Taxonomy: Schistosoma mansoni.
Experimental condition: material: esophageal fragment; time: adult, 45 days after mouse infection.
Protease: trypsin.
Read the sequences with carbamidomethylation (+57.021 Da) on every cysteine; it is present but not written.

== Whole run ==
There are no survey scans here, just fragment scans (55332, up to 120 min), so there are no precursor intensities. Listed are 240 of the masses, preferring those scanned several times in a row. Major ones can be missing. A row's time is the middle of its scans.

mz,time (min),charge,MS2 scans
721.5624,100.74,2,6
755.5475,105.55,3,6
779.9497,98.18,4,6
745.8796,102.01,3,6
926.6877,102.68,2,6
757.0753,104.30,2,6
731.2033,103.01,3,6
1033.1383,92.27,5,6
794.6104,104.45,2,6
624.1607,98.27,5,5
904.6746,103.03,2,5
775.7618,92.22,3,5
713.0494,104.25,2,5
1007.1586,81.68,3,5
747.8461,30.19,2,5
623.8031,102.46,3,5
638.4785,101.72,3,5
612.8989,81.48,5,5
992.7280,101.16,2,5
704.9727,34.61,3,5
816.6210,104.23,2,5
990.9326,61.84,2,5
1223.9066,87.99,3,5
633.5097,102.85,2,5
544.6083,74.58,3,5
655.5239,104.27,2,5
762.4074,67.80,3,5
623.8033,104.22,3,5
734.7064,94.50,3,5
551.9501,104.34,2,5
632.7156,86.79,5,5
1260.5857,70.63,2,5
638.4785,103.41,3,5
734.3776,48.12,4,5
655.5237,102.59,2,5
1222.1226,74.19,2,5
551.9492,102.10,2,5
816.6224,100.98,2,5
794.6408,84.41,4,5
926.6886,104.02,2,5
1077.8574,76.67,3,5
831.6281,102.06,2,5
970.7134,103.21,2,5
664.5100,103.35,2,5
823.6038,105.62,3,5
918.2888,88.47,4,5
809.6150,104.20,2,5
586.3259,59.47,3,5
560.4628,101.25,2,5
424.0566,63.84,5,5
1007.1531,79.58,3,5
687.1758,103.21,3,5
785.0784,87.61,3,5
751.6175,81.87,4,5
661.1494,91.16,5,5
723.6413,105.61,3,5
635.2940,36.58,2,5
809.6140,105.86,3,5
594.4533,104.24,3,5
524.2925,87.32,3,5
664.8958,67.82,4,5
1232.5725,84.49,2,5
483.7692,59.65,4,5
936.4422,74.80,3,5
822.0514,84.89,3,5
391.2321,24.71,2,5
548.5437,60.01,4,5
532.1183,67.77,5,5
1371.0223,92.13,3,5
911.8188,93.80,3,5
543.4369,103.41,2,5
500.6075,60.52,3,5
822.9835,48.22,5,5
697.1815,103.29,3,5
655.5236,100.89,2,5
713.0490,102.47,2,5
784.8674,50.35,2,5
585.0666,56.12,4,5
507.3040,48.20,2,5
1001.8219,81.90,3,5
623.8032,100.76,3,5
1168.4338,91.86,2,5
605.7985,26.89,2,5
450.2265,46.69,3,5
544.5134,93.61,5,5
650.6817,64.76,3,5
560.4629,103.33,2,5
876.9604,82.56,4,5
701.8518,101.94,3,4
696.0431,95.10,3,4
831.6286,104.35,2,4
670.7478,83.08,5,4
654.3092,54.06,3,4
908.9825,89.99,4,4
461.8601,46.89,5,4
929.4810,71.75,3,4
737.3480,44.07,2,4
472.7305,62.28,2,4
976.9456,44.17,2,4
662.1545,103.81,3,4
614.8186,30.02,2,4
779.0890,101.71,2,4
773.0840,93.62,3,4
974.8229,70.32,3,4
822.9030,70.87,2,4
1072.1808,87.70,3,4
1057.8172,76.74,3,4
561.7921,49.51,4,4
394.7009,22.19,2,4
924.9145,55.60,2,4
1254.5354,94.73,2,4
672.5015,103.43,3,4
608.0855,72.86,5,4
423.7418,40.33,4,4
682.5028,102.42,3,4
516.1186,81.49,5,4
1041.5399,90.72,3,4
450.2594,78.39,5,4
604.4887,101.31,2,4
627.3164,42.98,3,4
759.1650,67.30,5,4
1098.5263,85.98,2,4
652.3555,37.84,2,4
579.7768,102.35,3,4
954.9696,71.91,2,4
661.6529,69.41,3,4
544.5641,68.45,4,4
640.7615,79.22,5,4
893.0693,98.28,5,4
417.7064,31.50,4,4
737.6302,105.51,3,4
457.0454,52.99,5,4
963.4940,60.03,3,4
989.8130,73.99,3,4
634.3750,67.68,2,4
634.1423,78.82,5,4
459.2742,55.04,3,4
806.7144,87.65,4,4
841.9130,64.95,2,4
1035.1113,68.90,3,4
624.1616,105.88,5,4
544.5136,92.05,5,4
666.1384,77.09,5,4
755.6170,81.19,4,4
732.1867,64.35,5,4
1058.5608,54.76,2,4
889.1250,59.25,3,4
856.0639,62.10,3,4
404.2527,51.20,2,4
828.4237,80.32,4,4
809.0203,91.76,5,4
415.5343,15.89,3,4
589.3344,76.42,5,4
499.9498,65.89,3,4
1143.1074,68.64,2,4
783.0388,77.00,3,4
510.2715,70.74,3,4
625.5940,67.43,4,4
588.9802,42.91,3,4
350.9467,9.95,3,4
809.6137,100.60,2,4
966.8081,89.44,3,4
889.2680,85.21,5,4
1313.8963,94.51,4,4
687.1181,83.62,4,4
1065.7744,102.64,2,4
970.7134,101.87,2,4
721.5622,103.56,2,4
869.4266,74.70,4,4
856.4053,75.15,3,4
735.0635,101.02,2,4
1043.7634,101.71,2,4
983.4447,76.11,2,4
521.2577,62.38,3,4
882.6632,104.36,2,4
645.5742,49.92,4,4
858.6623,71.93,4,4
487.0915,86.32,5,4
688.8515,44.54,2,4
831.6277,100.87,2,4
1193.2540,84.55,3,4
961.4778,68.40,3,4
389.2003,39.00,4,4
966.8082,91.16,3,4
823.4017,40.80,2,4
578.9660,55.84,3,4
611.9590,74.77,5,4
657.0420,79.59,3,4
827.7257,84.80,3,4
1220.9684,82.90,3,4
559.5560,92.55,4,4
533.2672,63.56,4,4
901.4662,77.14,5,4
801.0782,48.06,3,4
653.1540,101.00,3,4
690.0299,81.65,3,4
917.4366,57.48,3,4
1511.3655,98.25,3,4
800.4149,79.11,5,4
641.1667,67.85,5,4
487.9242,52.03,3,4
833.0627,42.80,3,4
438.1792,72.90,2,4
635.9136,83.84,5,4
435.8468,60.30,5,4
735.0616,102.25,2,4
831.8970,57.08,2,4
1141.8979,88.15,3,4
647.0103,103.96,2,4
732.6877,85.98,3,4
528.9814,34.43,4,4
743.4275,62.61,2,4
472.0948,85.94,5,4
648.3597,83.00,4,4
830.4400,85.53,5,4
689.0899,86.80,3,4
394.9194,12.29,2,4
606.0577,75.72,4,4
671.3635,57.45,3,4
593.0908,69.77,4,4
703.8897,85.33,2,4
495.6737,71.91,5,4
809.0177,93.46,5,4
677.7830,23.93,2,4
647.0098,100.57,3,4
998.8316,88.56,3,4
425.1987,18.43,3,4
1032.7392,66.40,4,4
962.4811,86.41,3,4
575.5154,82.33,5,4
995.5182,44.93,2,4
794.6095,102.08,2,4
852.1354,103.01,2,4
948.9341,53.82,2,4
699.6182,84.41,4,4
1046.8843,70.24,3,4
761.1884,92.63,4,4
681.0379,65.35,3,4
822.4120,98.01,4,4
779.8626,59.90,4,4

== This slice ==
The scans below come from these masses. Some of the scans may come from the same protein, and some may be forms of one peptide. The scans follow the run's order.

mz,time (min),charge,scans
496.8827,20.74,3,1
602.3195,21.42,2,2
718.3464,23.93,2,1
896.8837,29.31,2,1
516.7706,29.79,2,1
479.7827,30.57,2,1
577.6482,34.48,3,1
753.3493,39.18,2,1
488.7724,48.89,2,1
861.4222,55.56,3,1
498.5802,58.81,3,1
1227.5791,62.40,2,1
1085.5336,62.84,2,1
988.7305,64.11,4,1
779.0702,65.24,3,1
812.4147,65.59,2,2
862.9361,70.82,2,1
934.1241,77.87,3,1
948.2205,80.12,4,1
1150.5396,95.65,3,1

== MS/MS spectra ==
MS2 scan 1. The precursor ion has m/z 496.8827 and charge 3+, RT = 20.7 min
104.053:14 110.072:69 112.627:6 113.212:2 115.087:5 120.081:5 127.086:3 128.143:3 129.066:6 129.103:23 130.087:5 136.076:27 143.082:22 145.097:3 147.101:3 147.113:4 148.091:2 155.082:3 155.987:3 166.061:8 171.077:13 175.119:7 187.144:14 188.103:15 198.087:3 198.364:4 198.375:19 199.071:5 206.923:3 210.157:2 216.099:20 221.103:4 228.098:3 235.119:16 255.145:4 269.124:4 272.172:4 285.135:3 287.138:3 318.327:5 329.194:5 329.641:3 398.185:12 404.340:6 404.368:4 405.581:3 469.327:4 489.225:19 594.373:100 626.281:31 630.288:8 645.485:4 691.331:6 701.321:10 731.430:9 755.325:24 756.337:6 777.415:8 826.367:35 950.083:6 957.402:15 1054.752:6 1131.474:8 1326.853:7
Suggested sequence: NTAASSMAEHCGPR - 0.99
Protein: Syntaxin binding protein-1,2,3, putative (A0A3Q0KP16)
Assigned peaks: 104.053 is imm M | 110.072 is imm H | 115.087 is AA-CO internal | 127.086 is GP-CO internal | 143.082 is AA internal | 155.082 is GP internal | 175.119 is y1 | 188.103 is a2 | 198.087 is b2-H2O | 199.071 is b2-NH3 | 216.099 is b2 | 255.145 is y2-NH3 | 269.124 is b3-H2O | 272.172 is y2 | 287.138 is b3 | 329.194 is y3 | 489.225 is y4 | 626.281 is y5 | 755.325 is y6 | 826.367 is y7 | 957.402 is y8 | 1131.474 is y10

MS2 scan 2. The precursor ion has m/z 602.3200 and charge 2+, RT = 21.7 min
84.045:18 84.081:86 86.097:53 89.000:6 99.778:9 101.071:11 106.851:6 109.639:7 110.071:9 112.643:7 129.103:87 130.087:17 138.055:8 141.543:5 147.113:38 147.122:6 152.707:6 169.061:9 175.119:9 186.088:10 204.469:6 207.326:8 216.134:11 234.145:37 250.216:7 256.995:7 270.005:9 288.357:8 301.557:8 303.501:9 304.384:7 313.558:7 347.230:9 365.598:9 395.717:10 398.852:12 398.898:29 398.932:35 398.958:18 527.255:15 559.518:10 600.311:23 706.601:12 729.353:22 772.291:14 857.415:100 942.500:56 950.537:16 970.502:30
Suggested sequence: SRELNEQLSK - 0.99
Protein: Putative ran-binding protein (A0A5K4EA81)
Assigned peaks: 84.045 is imm E-H2O | 84.081 is imm K-NH3 | 86.097 is imm L/I | 101.071 is imm Q | 129.103 is y1-H2O | 130.087 is y1-NH3 | 147.113 is y1 | 216.134 is y2-H2O | 234.145 is y2 | 347.230 is y3 | 600.311 is b5 | 729.353 is b6 | 857.415 is b7 | 942.500 is a8 | 970.502 is b8

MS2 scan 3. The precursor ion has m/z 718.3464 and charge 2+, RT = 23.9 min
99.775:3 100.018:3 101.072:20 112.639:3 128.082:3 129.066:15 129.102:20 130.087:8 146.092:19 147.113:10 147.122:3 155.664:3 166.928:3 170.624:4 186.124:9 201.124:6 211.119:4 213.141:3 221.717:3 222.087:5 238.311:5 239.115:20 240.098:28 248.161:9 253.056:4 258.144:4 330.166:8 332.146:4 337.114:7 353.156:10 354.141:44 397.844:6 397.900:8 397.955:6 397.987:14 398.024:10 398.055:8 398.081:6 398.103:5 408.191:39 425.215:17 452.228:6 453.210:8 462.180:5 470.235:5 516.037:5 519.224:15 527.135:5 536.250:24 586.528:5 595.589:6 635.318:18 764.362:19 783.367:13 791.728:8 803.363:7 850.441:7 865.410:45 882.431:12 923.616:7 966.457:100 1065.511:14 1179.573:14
Suggested sequence: QQNVTTEVQCTK - 0.99
Protein: Putative ran-binding protein (A0A5K4EA81)
Assigned peaks: 101.072 is a1 | 129.102 is y1-H2O | 130.087 is y1-NH3 | 147.113 is y1 | 201.124 is VT internal | 239.115 is b2-H2O | 240.098 is b2-NH3 | 248.161 is y2 | 330.166 is TEV internal | 332.146 is TTE internal | 353.156 is b3-H2O | 354.141 is b3-NH3 | 408.191 is y3 | 452.228 is b4-H2O | 453.210 is b4-NH3 | 470.235 is b4 | 519.224 is y4-NH3 | 536.250 is y4 | 635.318 is y5 | 764.362 is y6 | 783.367 is b7-H2O | 865.410 is y7 | 882.431 is b8-H2O | 966.457 is y8 | 1179.573 is y10

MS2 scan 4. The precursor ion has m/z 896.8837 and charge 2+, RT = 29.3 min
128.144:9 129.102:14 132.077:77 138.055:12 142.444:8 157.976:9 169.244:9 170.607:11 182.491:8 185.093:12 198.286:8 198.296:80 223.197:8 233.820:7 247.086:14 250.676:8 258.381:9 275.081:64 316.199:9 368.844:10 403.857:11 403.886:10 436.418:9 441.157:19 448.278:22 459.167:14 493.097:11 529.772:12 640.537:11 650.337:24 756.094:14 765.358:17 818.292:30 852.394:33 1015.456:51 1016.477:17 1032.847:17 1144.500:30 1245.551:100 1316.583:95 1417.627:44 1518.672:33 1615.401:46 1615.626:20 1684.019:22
Suggested sequence: NCTTATEYSDSDSTIK - 0.99
Protein: Putative ran-binding protein (A0A5K4EA81)
Assigned peaks: 129.102 is y1-H2O | 247.086 is a2 | 275.081 is b2 | 448.278 is y4 | 459.167 is b4-H2O | 650.337 is y6 | 765.358 is y7 | 852.394 is y8 | 1015.456 is y9 | 1144.500 is y10 | 1245.551 is y11 | 1316.583 is y12 | 1417.627 is y13 | 1518.672 is y14

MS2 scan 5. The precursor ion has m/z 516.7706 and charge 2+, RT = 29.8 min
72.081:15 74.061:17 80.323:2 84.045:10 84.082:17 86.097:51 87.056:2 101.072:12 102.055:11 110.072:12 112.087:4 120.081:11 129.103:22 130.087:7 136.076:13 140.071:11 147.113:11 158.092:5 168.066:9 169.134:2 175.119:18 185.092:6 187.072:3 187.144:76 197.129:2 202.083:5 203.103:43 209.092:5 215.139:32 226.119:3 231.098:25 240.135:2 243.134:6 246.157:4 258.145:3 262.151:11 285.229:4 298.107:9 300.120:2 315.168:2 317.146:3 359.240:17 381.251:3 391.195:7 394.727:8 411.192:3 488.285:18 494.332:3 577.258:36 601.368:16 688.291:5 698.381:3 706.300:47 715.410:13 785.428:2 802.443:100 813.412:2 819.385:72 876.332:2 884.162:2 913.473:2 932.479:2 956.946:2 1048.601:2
Suggested sequence: TESNLELAR - 0.99
Protein: Syntaxin binding protein-1,2,3, putative (A0A3Q0KP16)
Assigned peaks: 74.061 is a1 | 84.045 is imm E-H2O | 86.097 is imm L/I | 87.056 is imm N | 102.055 is imm E | 112.087 is imm R-NH3 | 158.092 is y1-NH3 | 175.119 is y1 | 203.103 is a2 | 231.098 is b2 | 246.157 is y2 | 300.120 is b3-H2O | 315.168 is SNL internal | 359.240 is y3 | 488.285 is y4 | 601.368 is y5 | 698.381 is y6-NH3 | 715.410 is y6 | 802.443 is y7 | 913.473 is y8-H2O

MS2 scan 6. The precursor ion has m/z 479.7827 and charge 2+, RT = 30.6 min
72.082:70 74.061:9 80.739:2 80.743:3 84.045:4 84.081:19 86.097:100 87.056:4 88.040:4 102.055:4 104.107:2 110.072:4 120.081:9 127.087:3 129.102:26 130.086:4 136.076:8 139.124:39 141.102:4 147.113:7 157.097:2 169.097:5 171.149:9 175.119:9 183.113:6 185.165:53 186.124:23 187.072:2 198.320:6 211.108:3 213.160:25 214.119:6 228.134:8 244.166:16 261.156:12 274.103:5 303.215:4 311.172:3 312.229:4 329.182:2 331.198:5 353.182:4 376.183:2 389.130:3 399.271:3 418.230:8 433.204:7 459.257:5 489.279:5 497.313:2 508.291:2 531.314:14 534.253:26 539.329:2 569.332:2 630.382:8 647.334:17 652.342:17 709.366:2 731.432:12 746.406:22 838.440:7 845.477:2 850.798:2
Suggested sequence: LNTVISSPK - 0.99
Protein: Putative ran-binding protein (A0A5K4EA81)
Assigned peaks: 72.082 is imm V | 74.061 is imm T | 84.081 is imm K-NH3 | 86.097 is imm L/I | 87.056 is imm N | 129.102 is y1-H2O | 130.086 is y1-NH3 | 147.113 is y1 | 211.108 is b2-NH3 | 228.134 is b2 | 244.166 is y2 | 311.172 is b3-H2O | 329.182 is b3 | 331.198 is y3 | 418.230 is y4 | 531.314 is y5 | 630.382 is y6 | 731.432 is y7 | 845.477 is y8

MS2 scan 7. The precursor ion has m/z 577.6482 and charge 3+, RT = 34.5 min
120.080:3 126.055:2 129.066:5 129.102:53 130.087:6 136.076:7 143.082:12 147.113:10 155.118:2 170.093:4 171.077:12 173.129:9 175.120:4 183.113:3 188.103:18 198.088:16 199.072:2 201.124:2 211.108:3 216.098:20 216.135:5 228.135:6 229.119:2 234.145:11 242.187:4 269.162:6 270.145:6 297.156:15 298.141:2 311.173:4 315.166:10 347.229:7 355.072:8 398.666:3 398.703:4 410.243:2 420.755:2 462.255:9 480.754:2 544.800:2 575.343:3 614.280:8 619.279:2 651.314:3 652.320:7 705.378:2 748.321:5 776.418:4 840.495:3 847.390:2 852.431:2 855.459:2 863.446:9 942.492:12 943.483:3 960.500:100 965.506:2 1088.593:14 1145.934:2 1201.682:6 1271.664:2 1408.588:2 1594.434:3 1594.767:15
Suggested sequence: NTVQSIKPSSNIDLSK - 0.99
Protein: Putative ran-binding protein (A0A5K4EA81)
Assigned peaks: 129.102 is y1-H2O | 130.087 is y1-NH3 | 147.113 is y1 | 173.129 is TV-CO internal | 183.113 is TV-H2O internal | 188.103 is a2 | 198.088 is b2-H2O | 199.072 is b2-NH3 | 201.124 is TV internal | 216.098 is b2 | 216.135 is y2-H2O | 228.135 is VQ internal | 229.119 is ID internal | 234.145 is y2 | 242.187 is IK internal | 297.156 is b3-H2O | 298.141 is b3-NH3 | 315.166 is b3 | 347.229 is y3 | 462.255 is y4 | 480.754 is y9++ | 544.800 is y10++ | 575.343 is y5 | 614.280 is PSSNID internal | 776.418 is y7 | 863.446 is y8 | 942.492 is y9-H2O | 960.500 is y9 | 1088.593 is y10 | 1201.682 is y11

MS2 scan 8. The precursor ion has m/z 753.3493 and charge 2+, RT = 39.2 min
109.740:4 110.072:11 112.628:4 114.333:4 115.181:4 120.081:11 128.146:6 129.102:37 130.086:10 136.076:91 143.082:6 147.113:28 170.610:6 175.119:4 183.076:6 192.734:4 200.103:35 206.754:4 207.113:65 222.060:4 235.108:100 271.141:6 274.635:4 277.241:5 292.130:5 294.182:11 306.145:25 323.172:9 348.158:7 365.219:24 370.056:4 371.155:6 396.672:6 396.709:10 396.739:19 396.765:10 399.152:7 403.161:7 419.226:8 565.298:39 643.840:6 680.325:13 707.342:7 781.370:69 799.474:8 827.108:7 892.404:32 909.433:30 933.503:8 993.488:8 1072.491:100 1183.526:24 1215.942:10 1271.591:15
Suggested sequence: YAAQYQTDAEAFK - 0.99
Protein: Glutamate-cysteine ligase (A0A3Q0KDG5)
Assigned peaks: 120.081 is imm F | 129.102 is y1-H2O | 130.086 is y1-NH3 | 136.076 is imm Y | 143.082 is AA internal | 147.113 is y1 | 200.103 is AQ internal | 207.113 is a2 | 235.108 is b2 | 271.141 is AAQ internal | 292.130 is QY internal | 294.182 is y2 | 306.145 is b3 | 348.158 is EAF internal | 365.219 is y3 | 565.298 is y5 | 680.325 is y6 | 781.370 is y7 | 892.404 is y8-NH3 | 909.433 is y8 | 1072.491 is y9 | 1183.526 is y10-NH3 | 1271.591 is y11

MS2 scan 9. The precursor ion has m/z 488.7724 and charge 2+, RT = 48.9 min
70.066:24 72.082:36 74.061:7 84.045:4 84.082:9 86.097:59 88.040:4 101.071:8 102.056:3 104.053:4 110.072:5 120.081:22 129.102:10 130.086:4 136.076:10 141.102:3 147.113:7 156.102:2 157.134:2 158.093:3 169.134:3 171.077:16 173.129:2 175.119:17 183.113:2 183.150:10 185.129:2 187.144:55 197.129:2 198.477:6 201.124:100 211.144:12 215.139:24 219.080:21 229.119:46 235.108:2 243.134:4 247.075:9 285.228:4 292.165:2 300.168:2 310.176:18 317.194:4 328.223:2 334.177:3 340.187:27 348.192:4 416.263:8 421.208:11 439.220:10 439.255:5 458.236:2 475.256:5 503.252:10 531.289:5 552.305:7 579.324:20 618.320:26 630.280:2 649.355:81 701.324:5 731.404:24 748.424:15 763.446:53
Suggested sequence: DIVPLEYK - 0.99
Protein: Putative ran-binding protein (A0A5K4EA81)
Assigned peaks: 70.066 is imm P | 72.082 is imm V | 84.045 is imm E-H2O | 84.082 is imm K-NH3 | 86.097 is imm L/I | 88.040 is a1 | 102.056 is imm E | 129.102 is y1-H2O | 130.086 is y1-NH3 | 136.076 is imm Y | 147.113 is y1 | 169.134 is VP-CO internal | 183.150 is PL-CO internal | 197.129 is VP internal | 201.124 is a2 | 211.144 is PL internal | 229.119 is b2 | 243.134 is LE internal | 292.165 is y2-H2O | 310.176 is y2 | 340.187 is PLE internal | 421.208 is y3-H2O | 439.220 is y3 | 439.255 is VPLE internal | 503.252 is PLEY internal | 552.305 is y4 | 649.355 is y5 | 731.404 is y6-NH3 | 748.424 is y6
Looks chimeric with: TLLAYVAAR, 2+, precursor 489.29. Ions: 175.119 is y1 | 215.139 is b2 | 317.194 is y3 | 328.223 is b3 | 416.263 is y4 | 579.324 is y5 | 763.446 is y7

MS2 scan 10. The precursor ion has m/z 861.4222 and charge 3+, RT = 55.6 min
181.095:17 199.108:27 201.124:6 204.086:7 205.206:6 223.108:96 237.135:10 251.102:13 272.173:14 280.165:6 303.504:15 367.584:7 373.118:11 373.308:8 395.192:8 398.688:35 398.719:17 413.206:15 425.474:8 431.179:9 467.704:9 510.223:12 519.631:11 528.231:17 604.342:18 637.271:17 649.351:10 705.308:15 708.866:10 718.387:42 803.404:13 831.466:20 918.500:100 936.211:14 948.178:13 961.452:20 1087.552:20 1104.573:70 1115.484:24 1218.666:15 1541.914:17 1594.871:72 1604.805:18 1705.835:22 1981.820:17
Suggested sequence: SYPTVDDVTNTGDIWSLNSQNKK - 0.90
Protein: Uncharacterized protein (A0A3Q0KKE5)
Assigned peaks: 199.108 is PT internal | 201.124 is TV internal | 223.108 is a2 | 251.102 is b2 | 413.206 is PTVD internal | 431.179 is TVDD internal | 528.231 is PTVDD internal | 604.342 is y5 | 718.387 is y6 | 831.466 is y7 | 918.500 is y8 | 1087.552 is y9-NH3 | 1104.573 is y9 | 1604.805 is y14 | 1705.835 is y15

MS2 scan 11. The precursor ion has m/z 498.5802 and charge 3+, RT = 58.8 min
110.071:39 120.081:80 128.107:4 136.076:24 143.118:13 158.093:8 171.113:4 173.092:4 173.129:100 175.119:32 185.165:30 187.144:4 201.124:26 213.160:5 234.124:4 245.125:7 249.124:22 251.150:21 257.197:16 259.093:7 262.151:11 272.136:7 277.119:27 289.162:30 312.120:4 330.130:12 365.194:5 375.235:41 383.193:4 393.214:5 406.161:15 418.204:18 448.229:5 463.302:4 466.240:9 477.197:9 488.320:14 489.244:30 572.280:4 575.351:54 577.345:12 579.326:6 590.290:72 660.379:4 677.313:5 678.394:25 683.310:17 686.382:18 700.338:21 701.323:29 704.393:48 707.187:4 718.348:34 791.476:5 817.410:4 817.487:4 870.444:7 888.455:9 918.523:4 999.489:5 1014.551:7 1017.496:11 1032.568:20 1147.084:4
Suggested sequence: SLFEEAVQTAENR - 0.99
Protein: Putative ran-binding protein (A0A5K4EA81)
Assigned peaks: 120.081 is imm F | 143.118 is AV-CO internal | 158.093 is y1-NH3 | 171.113 is AV internal | 173.092 is TA internal | 173.129 is a2 | 175.119 is y1 | 201.124 is b2 | 245.125 is y4++ | 249.124 is FE-CO internal | 259.093 is EE internal | 272.136 is y2-NH3 | 277.119 is FE internal | 289.162 is y2 | 312.120 is EEA-H2O internal | 330.130 is EEA internal | 406.161 is FEE internal | 418.204 is y3 | 477.197 is FEEA internal | 489.244 is y4 | 572.280 is y5-H2O | 590.290 is y5 | 677.313 is b6 | 700.338 is y6-H2O | 701.323 is y6-NH3 | 718.348 is y6 | 817.410 is y7 | 870.444 is y8-H2O | 888.455 is y8 | 999.489 is y9-H2O | 1017.496 is y9
Looks chimeric with: VILHNTLESLLSR, 3+, precursor 498.96. Ions: 213.160 is b2 | 262.151 is y2 | 375.235 is y3 | 463.302 is b4 | 488.320 is y4 | 575.351 is y5 | 577.345 is b5 | 678.394 is b6 | 704.393 is y6 | 791.476 is b7 | 918.523 is y8 | 1032.568 is y9

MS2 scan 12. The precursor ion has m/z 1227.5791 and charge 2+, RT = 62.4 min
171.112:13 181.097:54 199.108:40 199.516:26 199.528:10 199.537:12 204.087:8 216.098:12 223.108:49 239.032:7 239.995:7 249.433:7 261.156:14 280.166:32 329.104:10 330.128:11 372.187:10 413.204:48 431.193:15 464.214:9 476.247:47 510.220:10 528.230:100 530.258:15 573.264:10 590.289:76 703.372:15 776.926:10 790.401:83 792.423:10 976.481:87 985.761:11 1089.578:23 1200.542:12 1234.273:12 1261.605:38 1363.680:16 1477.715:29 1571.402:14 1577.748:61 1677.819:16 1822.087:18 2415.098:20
Against scan 10, this peptide measures about 128.10 Da lighter. Shifted by that mass: that scan's y5 to 476.247 (y4 here), y6 to 590.289 (y5 here), y7 to 703.372 (y6 here), y8 to 790.401 (y7 here), y9 to 976.481 (y8 here).
Suggested sequence: SYPTVDDVTNTGDIWSLNSQNK - 0.90
Protein: Uncharacterized protein (A0A3Q0KKE5)
Assigned peaks: 171.112 is PT-CO internal | 181.097 is PT-H2O internal | 199.108 is PT internal | 216.098 is TN internal | 223.108 is a2 | 261.156 is y2 | 330.128 is VDD internal | 372.187 is y3-NH3 | 413.204 is PTVD internal | 431.193 is b4-H2O | 476.247 is y4 | 528.230 is PTVDD internal | 530.258 is b5-H2O | 573.264 is y5-NH3 | 590.289 is y5 | 703.372 is y6 | 790.401 is y7 | 976.481 is y8 | 1089.578 is y9 | 1261.605 is y11 | 1577.748 is y14

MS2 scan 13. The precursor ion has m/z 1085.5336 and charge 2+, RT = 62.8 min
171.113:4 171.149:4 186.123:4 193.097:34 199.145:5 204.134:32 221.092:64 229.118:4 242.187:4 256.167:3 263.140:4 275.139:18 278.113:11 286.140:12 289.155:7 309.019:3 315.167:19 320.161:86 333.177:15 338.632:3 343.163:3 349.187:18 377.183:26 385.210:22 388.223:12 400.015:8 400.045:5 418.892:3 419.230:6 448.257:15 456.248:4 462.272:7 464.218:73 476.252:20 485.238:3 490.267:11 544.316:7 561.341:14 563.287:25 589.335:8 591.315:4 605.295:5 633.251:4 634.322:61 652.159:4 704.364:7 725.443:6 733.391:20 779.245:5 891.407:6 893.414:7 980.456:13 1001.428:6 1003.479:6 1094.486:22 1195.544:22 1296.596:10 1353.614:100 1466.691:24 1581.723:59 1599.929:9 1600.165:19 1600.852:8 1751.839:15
Suggested sequence: YGGVVVQNPSESTFCIVADK - 0.90
Protein: DNA ligase (A0A3Q0KPH9)
Assigned peaks: 193.097 is a2 | 221.092 is b2 | 256.167 is GVV internal | 278.113 is b3 | 286.140 is VAD internal | 315.167 is y3-H2O | 333.177 is y3 | 349.187 is a4 | 377.183 is b4 | 448.257 is a5 | 476.252 is b5

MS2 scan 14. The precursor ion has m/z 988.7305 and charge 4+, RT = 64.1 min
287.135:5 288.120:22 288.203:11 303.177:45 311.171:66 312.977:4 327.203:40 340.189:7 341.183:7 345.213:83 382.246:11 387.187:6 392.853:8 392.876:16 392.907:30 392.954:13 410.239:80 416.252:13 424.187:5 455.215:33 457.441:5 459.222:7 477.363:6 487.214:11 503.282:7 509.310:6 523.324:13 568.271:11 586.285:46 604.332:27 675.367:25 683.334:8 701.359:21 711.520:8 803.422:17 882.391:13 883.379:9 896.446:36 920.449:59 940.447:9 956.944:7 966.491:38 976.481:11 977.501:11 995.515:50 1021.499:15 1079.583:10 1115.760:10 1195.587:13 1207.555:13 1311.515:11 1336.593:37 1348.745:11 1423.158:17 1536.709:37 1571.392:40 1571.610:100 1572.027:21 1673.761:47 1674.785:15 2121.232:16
Suggested sequence: none found

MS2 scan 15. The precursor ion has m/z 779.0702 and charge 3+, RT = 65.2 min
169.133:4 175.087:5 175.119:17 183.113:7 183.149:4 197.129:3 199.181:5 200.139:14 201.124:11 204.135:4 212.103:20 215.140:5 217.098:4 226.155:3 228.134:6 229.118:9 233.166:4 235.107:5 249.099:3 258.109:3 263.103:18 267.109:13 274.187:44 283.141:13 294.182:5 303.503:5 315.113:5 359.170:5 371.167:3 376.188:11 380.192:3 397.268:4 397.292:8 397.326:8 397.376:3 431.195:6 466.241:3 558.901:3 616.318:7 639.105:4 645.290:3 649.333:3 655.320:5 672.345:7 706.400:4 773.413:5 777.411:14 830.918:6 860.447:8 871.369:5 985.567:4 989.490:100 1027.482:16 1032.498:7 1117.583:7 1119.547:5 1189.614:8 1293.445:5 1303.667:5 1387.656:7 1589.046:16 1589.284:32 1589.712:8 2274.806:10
Suggested sequence: FDILSVPNFNAKPDTSSLDVR - 0.90
Protein: Protein arginine N-methyltransferase (G4VPC6)
Assigned peaks: 175.119 is y1 | 235.107 is a2 | 263.103 is b2 | 274.187 is y2 | 359.170 is PNF internal | 376.188 is b3 | 672.345 is PNFNAK internal | 777.411 is y7 | 830.918 is y15++ | 989.490 is y9 | 1117.583 is y10

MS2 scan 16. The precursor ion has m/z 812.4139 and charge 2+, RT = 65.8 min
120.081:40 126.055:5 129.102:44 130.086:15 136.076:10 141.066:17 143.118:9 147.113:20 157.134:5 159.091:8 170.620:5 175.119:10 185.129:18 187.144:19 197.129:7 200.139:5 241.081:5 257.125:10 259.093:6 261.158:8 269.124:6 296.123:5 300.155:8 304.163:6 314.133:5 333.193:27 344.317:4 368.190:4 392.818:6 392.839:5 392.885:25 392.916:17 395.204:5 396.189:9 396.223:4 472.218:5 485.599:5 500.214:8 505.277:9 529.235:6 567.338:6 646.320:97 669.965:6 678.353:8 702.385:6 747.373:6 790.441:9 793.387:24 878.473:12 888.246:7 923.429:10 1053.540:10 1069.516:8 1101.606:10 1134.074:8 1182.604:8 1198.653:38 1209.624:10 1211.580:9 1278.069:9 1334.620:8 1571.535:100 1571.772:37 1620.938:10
Suggested sequence: GTQQGVFLFPSEWK - 0.99
Protein: Protein arginine N-methyltransferase (G4VPC6)
Assigned peaks: 120.081 is imm F | 129.102 is y1-H2O | 130.086 is y1-NH3 | 141.066 is b2-H2O | 147.113 is y1 | 159.091 is imm W | 269.124 is b3-H2O | 296.123 is PSE-H2O internal | 304.163 is GVF internal | 314.133 is PSE internal | 333.193 is y2 | 472.218 is b5 | 500.214 is PSEW internal | 646.320 is y5 | 793.387 is y6 | 1053.540 is y8 | 1209.624 is y10

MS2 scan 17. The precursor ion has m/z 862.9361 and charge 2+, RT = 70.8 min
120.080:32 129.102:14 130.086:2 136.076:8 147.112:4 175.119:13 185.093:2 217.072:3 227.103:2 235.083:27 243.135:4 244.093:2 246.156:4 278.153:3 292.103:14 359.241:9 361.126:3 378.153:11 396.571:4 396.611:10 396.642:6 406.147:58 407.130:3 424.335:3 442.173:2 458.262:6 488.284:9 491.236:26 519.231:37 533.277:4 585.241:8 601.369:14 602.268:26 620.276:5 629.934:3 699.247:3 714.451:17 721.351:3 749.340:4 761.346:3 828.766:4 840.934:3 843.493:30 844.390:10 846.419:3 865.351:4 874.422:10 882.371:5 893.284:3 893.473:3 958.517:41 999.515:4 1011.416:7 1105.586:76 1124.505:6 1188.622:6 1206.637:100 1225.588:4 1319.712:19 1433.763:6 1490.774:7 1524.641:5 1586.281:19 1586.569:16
Suggested sequence: ICYQKTESNLELAR - 0.50
Protein: Syntaxin binding protein-1,2,3, putative (A0A3Q0KP16), if the peptide is right
Assigned peaks: 136.076 is imm Y | 175.119 is y1 | 246.156 is y2 | 359.241 is y3 | 488.284 is y4 | 601.369 is y5 | 1124.505 is b9

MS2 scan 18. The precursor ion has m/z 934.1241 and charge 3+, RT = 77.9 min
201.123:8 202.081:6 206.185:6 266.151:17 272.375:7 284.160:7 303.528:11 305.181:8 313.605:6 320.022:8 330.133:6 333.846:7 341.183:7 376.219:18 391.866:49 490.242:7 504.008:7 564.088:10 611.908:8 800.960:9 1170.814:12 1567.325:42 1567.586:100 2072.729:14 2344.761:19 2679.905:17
Suggested sequence: SPVGFTCESFDLRPFDELVLDASAK - 0.60
Protein: Protein arginine N-methyltransferase (G4VPC6), if the peptide is right
Assigned peaks: 201.123 is y2-NH3 | 266.151 is b3-H2O | 284.160 is b3 | 305.181 is y3 | 341.183 is b4 | 376.219 is y4

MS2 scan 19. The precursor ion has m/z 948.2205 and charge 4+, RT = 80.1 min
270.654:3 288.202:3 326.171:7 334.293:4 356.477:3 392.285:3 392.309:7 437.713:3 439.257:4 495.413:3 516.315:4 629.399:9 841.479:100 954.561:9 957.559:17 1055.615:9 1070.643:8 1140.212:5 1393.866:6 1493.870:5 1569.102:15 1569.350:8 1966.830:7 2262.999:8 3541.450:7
Suggested sequence: SKDKDSEQSPEVYEPDVDFTPVLETLPDLVELR - 0.60
Protein: Putative ran-binding protein (A0A5K4EA81), if the peptide is right
Assigned peaks: 288.202 is y2 | 326.171 is PEV internal | 439.257 is PVLE internal | 516.315 is y4 | 629.399 is y5 | 841.479 is y7 | 954.561 is y8 | 1055.615 is y9 | 1493.870 is y13

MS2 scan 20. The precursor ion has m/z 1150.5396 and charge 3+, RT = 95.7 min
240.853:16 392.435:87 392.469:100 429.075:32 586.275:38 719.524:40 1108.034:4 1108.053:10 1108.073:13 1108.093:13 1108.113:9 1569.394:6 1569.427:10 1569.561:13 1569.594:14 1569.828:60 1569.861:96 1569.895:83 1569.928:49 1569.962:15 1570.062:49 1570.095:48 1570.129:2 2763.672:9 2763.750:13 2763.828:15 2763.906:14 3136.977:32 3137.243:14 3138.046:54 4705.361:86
Suggested sequence: unidentified

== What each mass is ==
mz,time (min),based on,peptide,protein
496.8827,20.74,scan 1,NTAASSMAEHCGPR,"Syntaxin binding protein-1,2,3, putative (A0A3Q0KP16)"
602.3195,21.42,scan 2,SRELNEQLSK,Putative ran-binding protein (A0A5K4EA81)
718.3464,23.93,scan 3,QQNVTTEVQCTK,Putative ran-binding protein (A0A5K4EA81)
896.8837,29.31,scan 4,NCTTATEYSDSDSTIK,Putative ran-binding protein (A0A5K4EA81)
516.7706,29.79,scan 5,TESNLELAR,"Syntaxin binding protein-1,2,3, putative (A0A3Q0KP16)"
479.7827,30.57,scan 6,LNTVISSPK,Putative ran-binding protein (A0A5K4EA81)
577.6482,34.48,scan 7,NTVQSIKPSSNIDLSK,Putative ran-binding protein (A0A5K4EA81)
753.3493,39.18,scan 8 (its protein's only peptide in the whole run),YAAQYQTDAEAFK,Glutamate-cysteine ligase (A0A3Q0KDG5) (rests on one peptide)
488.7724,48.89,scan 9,DIVPLEYK,Putative ran-binding protein (A0A5K4EA81)
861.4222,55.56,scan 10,SYPTVDDVTNTGDIWSLNSQNKK,Uncharacterized protein (A0A3Q0KKE5)
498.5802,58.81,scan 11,SLFEEAVQTAENR,Putative ran-binding protein (A0A5K4EA81)
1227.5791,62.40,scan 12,SYPTVDDVTNTGDIWSLNSQNK,Uncharacterized protein (A0A3Q0KKE5)
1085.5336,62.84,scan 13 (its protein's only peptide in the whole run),YGGVVVQNPSESTFCIVADK,DNA ligase (A0A3Q0KPH9) (rests on one peptide)
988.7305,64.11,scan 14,no label,-
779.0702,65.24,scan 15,FDILSVPNFNAKPDTSSLDVR,Protein arginine N-methyltransferase (G4VPC6)
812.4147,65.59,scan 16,GTQQGVFLFPSEWK,Protein arginine N-methyltransferase (G4VPC6)
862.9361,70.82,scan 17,ICYQKTESNLELAR (only a guess),"Syntaxin binding protein-1,2,3, putative (A0A3Q0KP16), if the peptide is right"
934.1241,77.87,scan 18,SPVGFTCESFDLRPFDELVLDASAK (uncertain),"Protein arginine N-methyltransferase (G4VPC6), if the peptide is right"
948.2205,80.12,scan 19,SKDKDSEQSPEVYEPDVDFTPVLETLPDLVELR (uncertain),"Putative ran-binding protein (A0A5K4EA81), if the peptide is right"
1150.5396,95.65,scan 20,no label,-

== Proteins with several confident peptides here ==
- Scans 1 and 5: 2 peptides of Syntaxin binding protein-1,2,3, putative (A0A3Q0KP16). These scans cover residues 190-198 and 599-612 of its 722 residues. Scan 17 may belong here too.
- Scans 2, 3, 4, 6, 7, 9 and 11: 7 peptides of Putative ran-binding protein (A0A5K4EA81). These scans cover residues 1256-1265, 1381-1389, 1598-1613, 1976-1988, 2081-2096, 2103-2114 and 2255-2262 of its 2337 residues. Scan 19 may belong here too.
- Scans 10 and 12: 2 peptides of Uncharacterized protein (A0A3Q0KKE5). These scans cover residues 46-68 of its 120 residues.
- Scans 15 and 16: 2 peptides of Protein arginine N-methyltransferase (G4VPC6). These scans cover residues 362-382 and 711-724 of its 755 residues. Scan 18 may belong here too.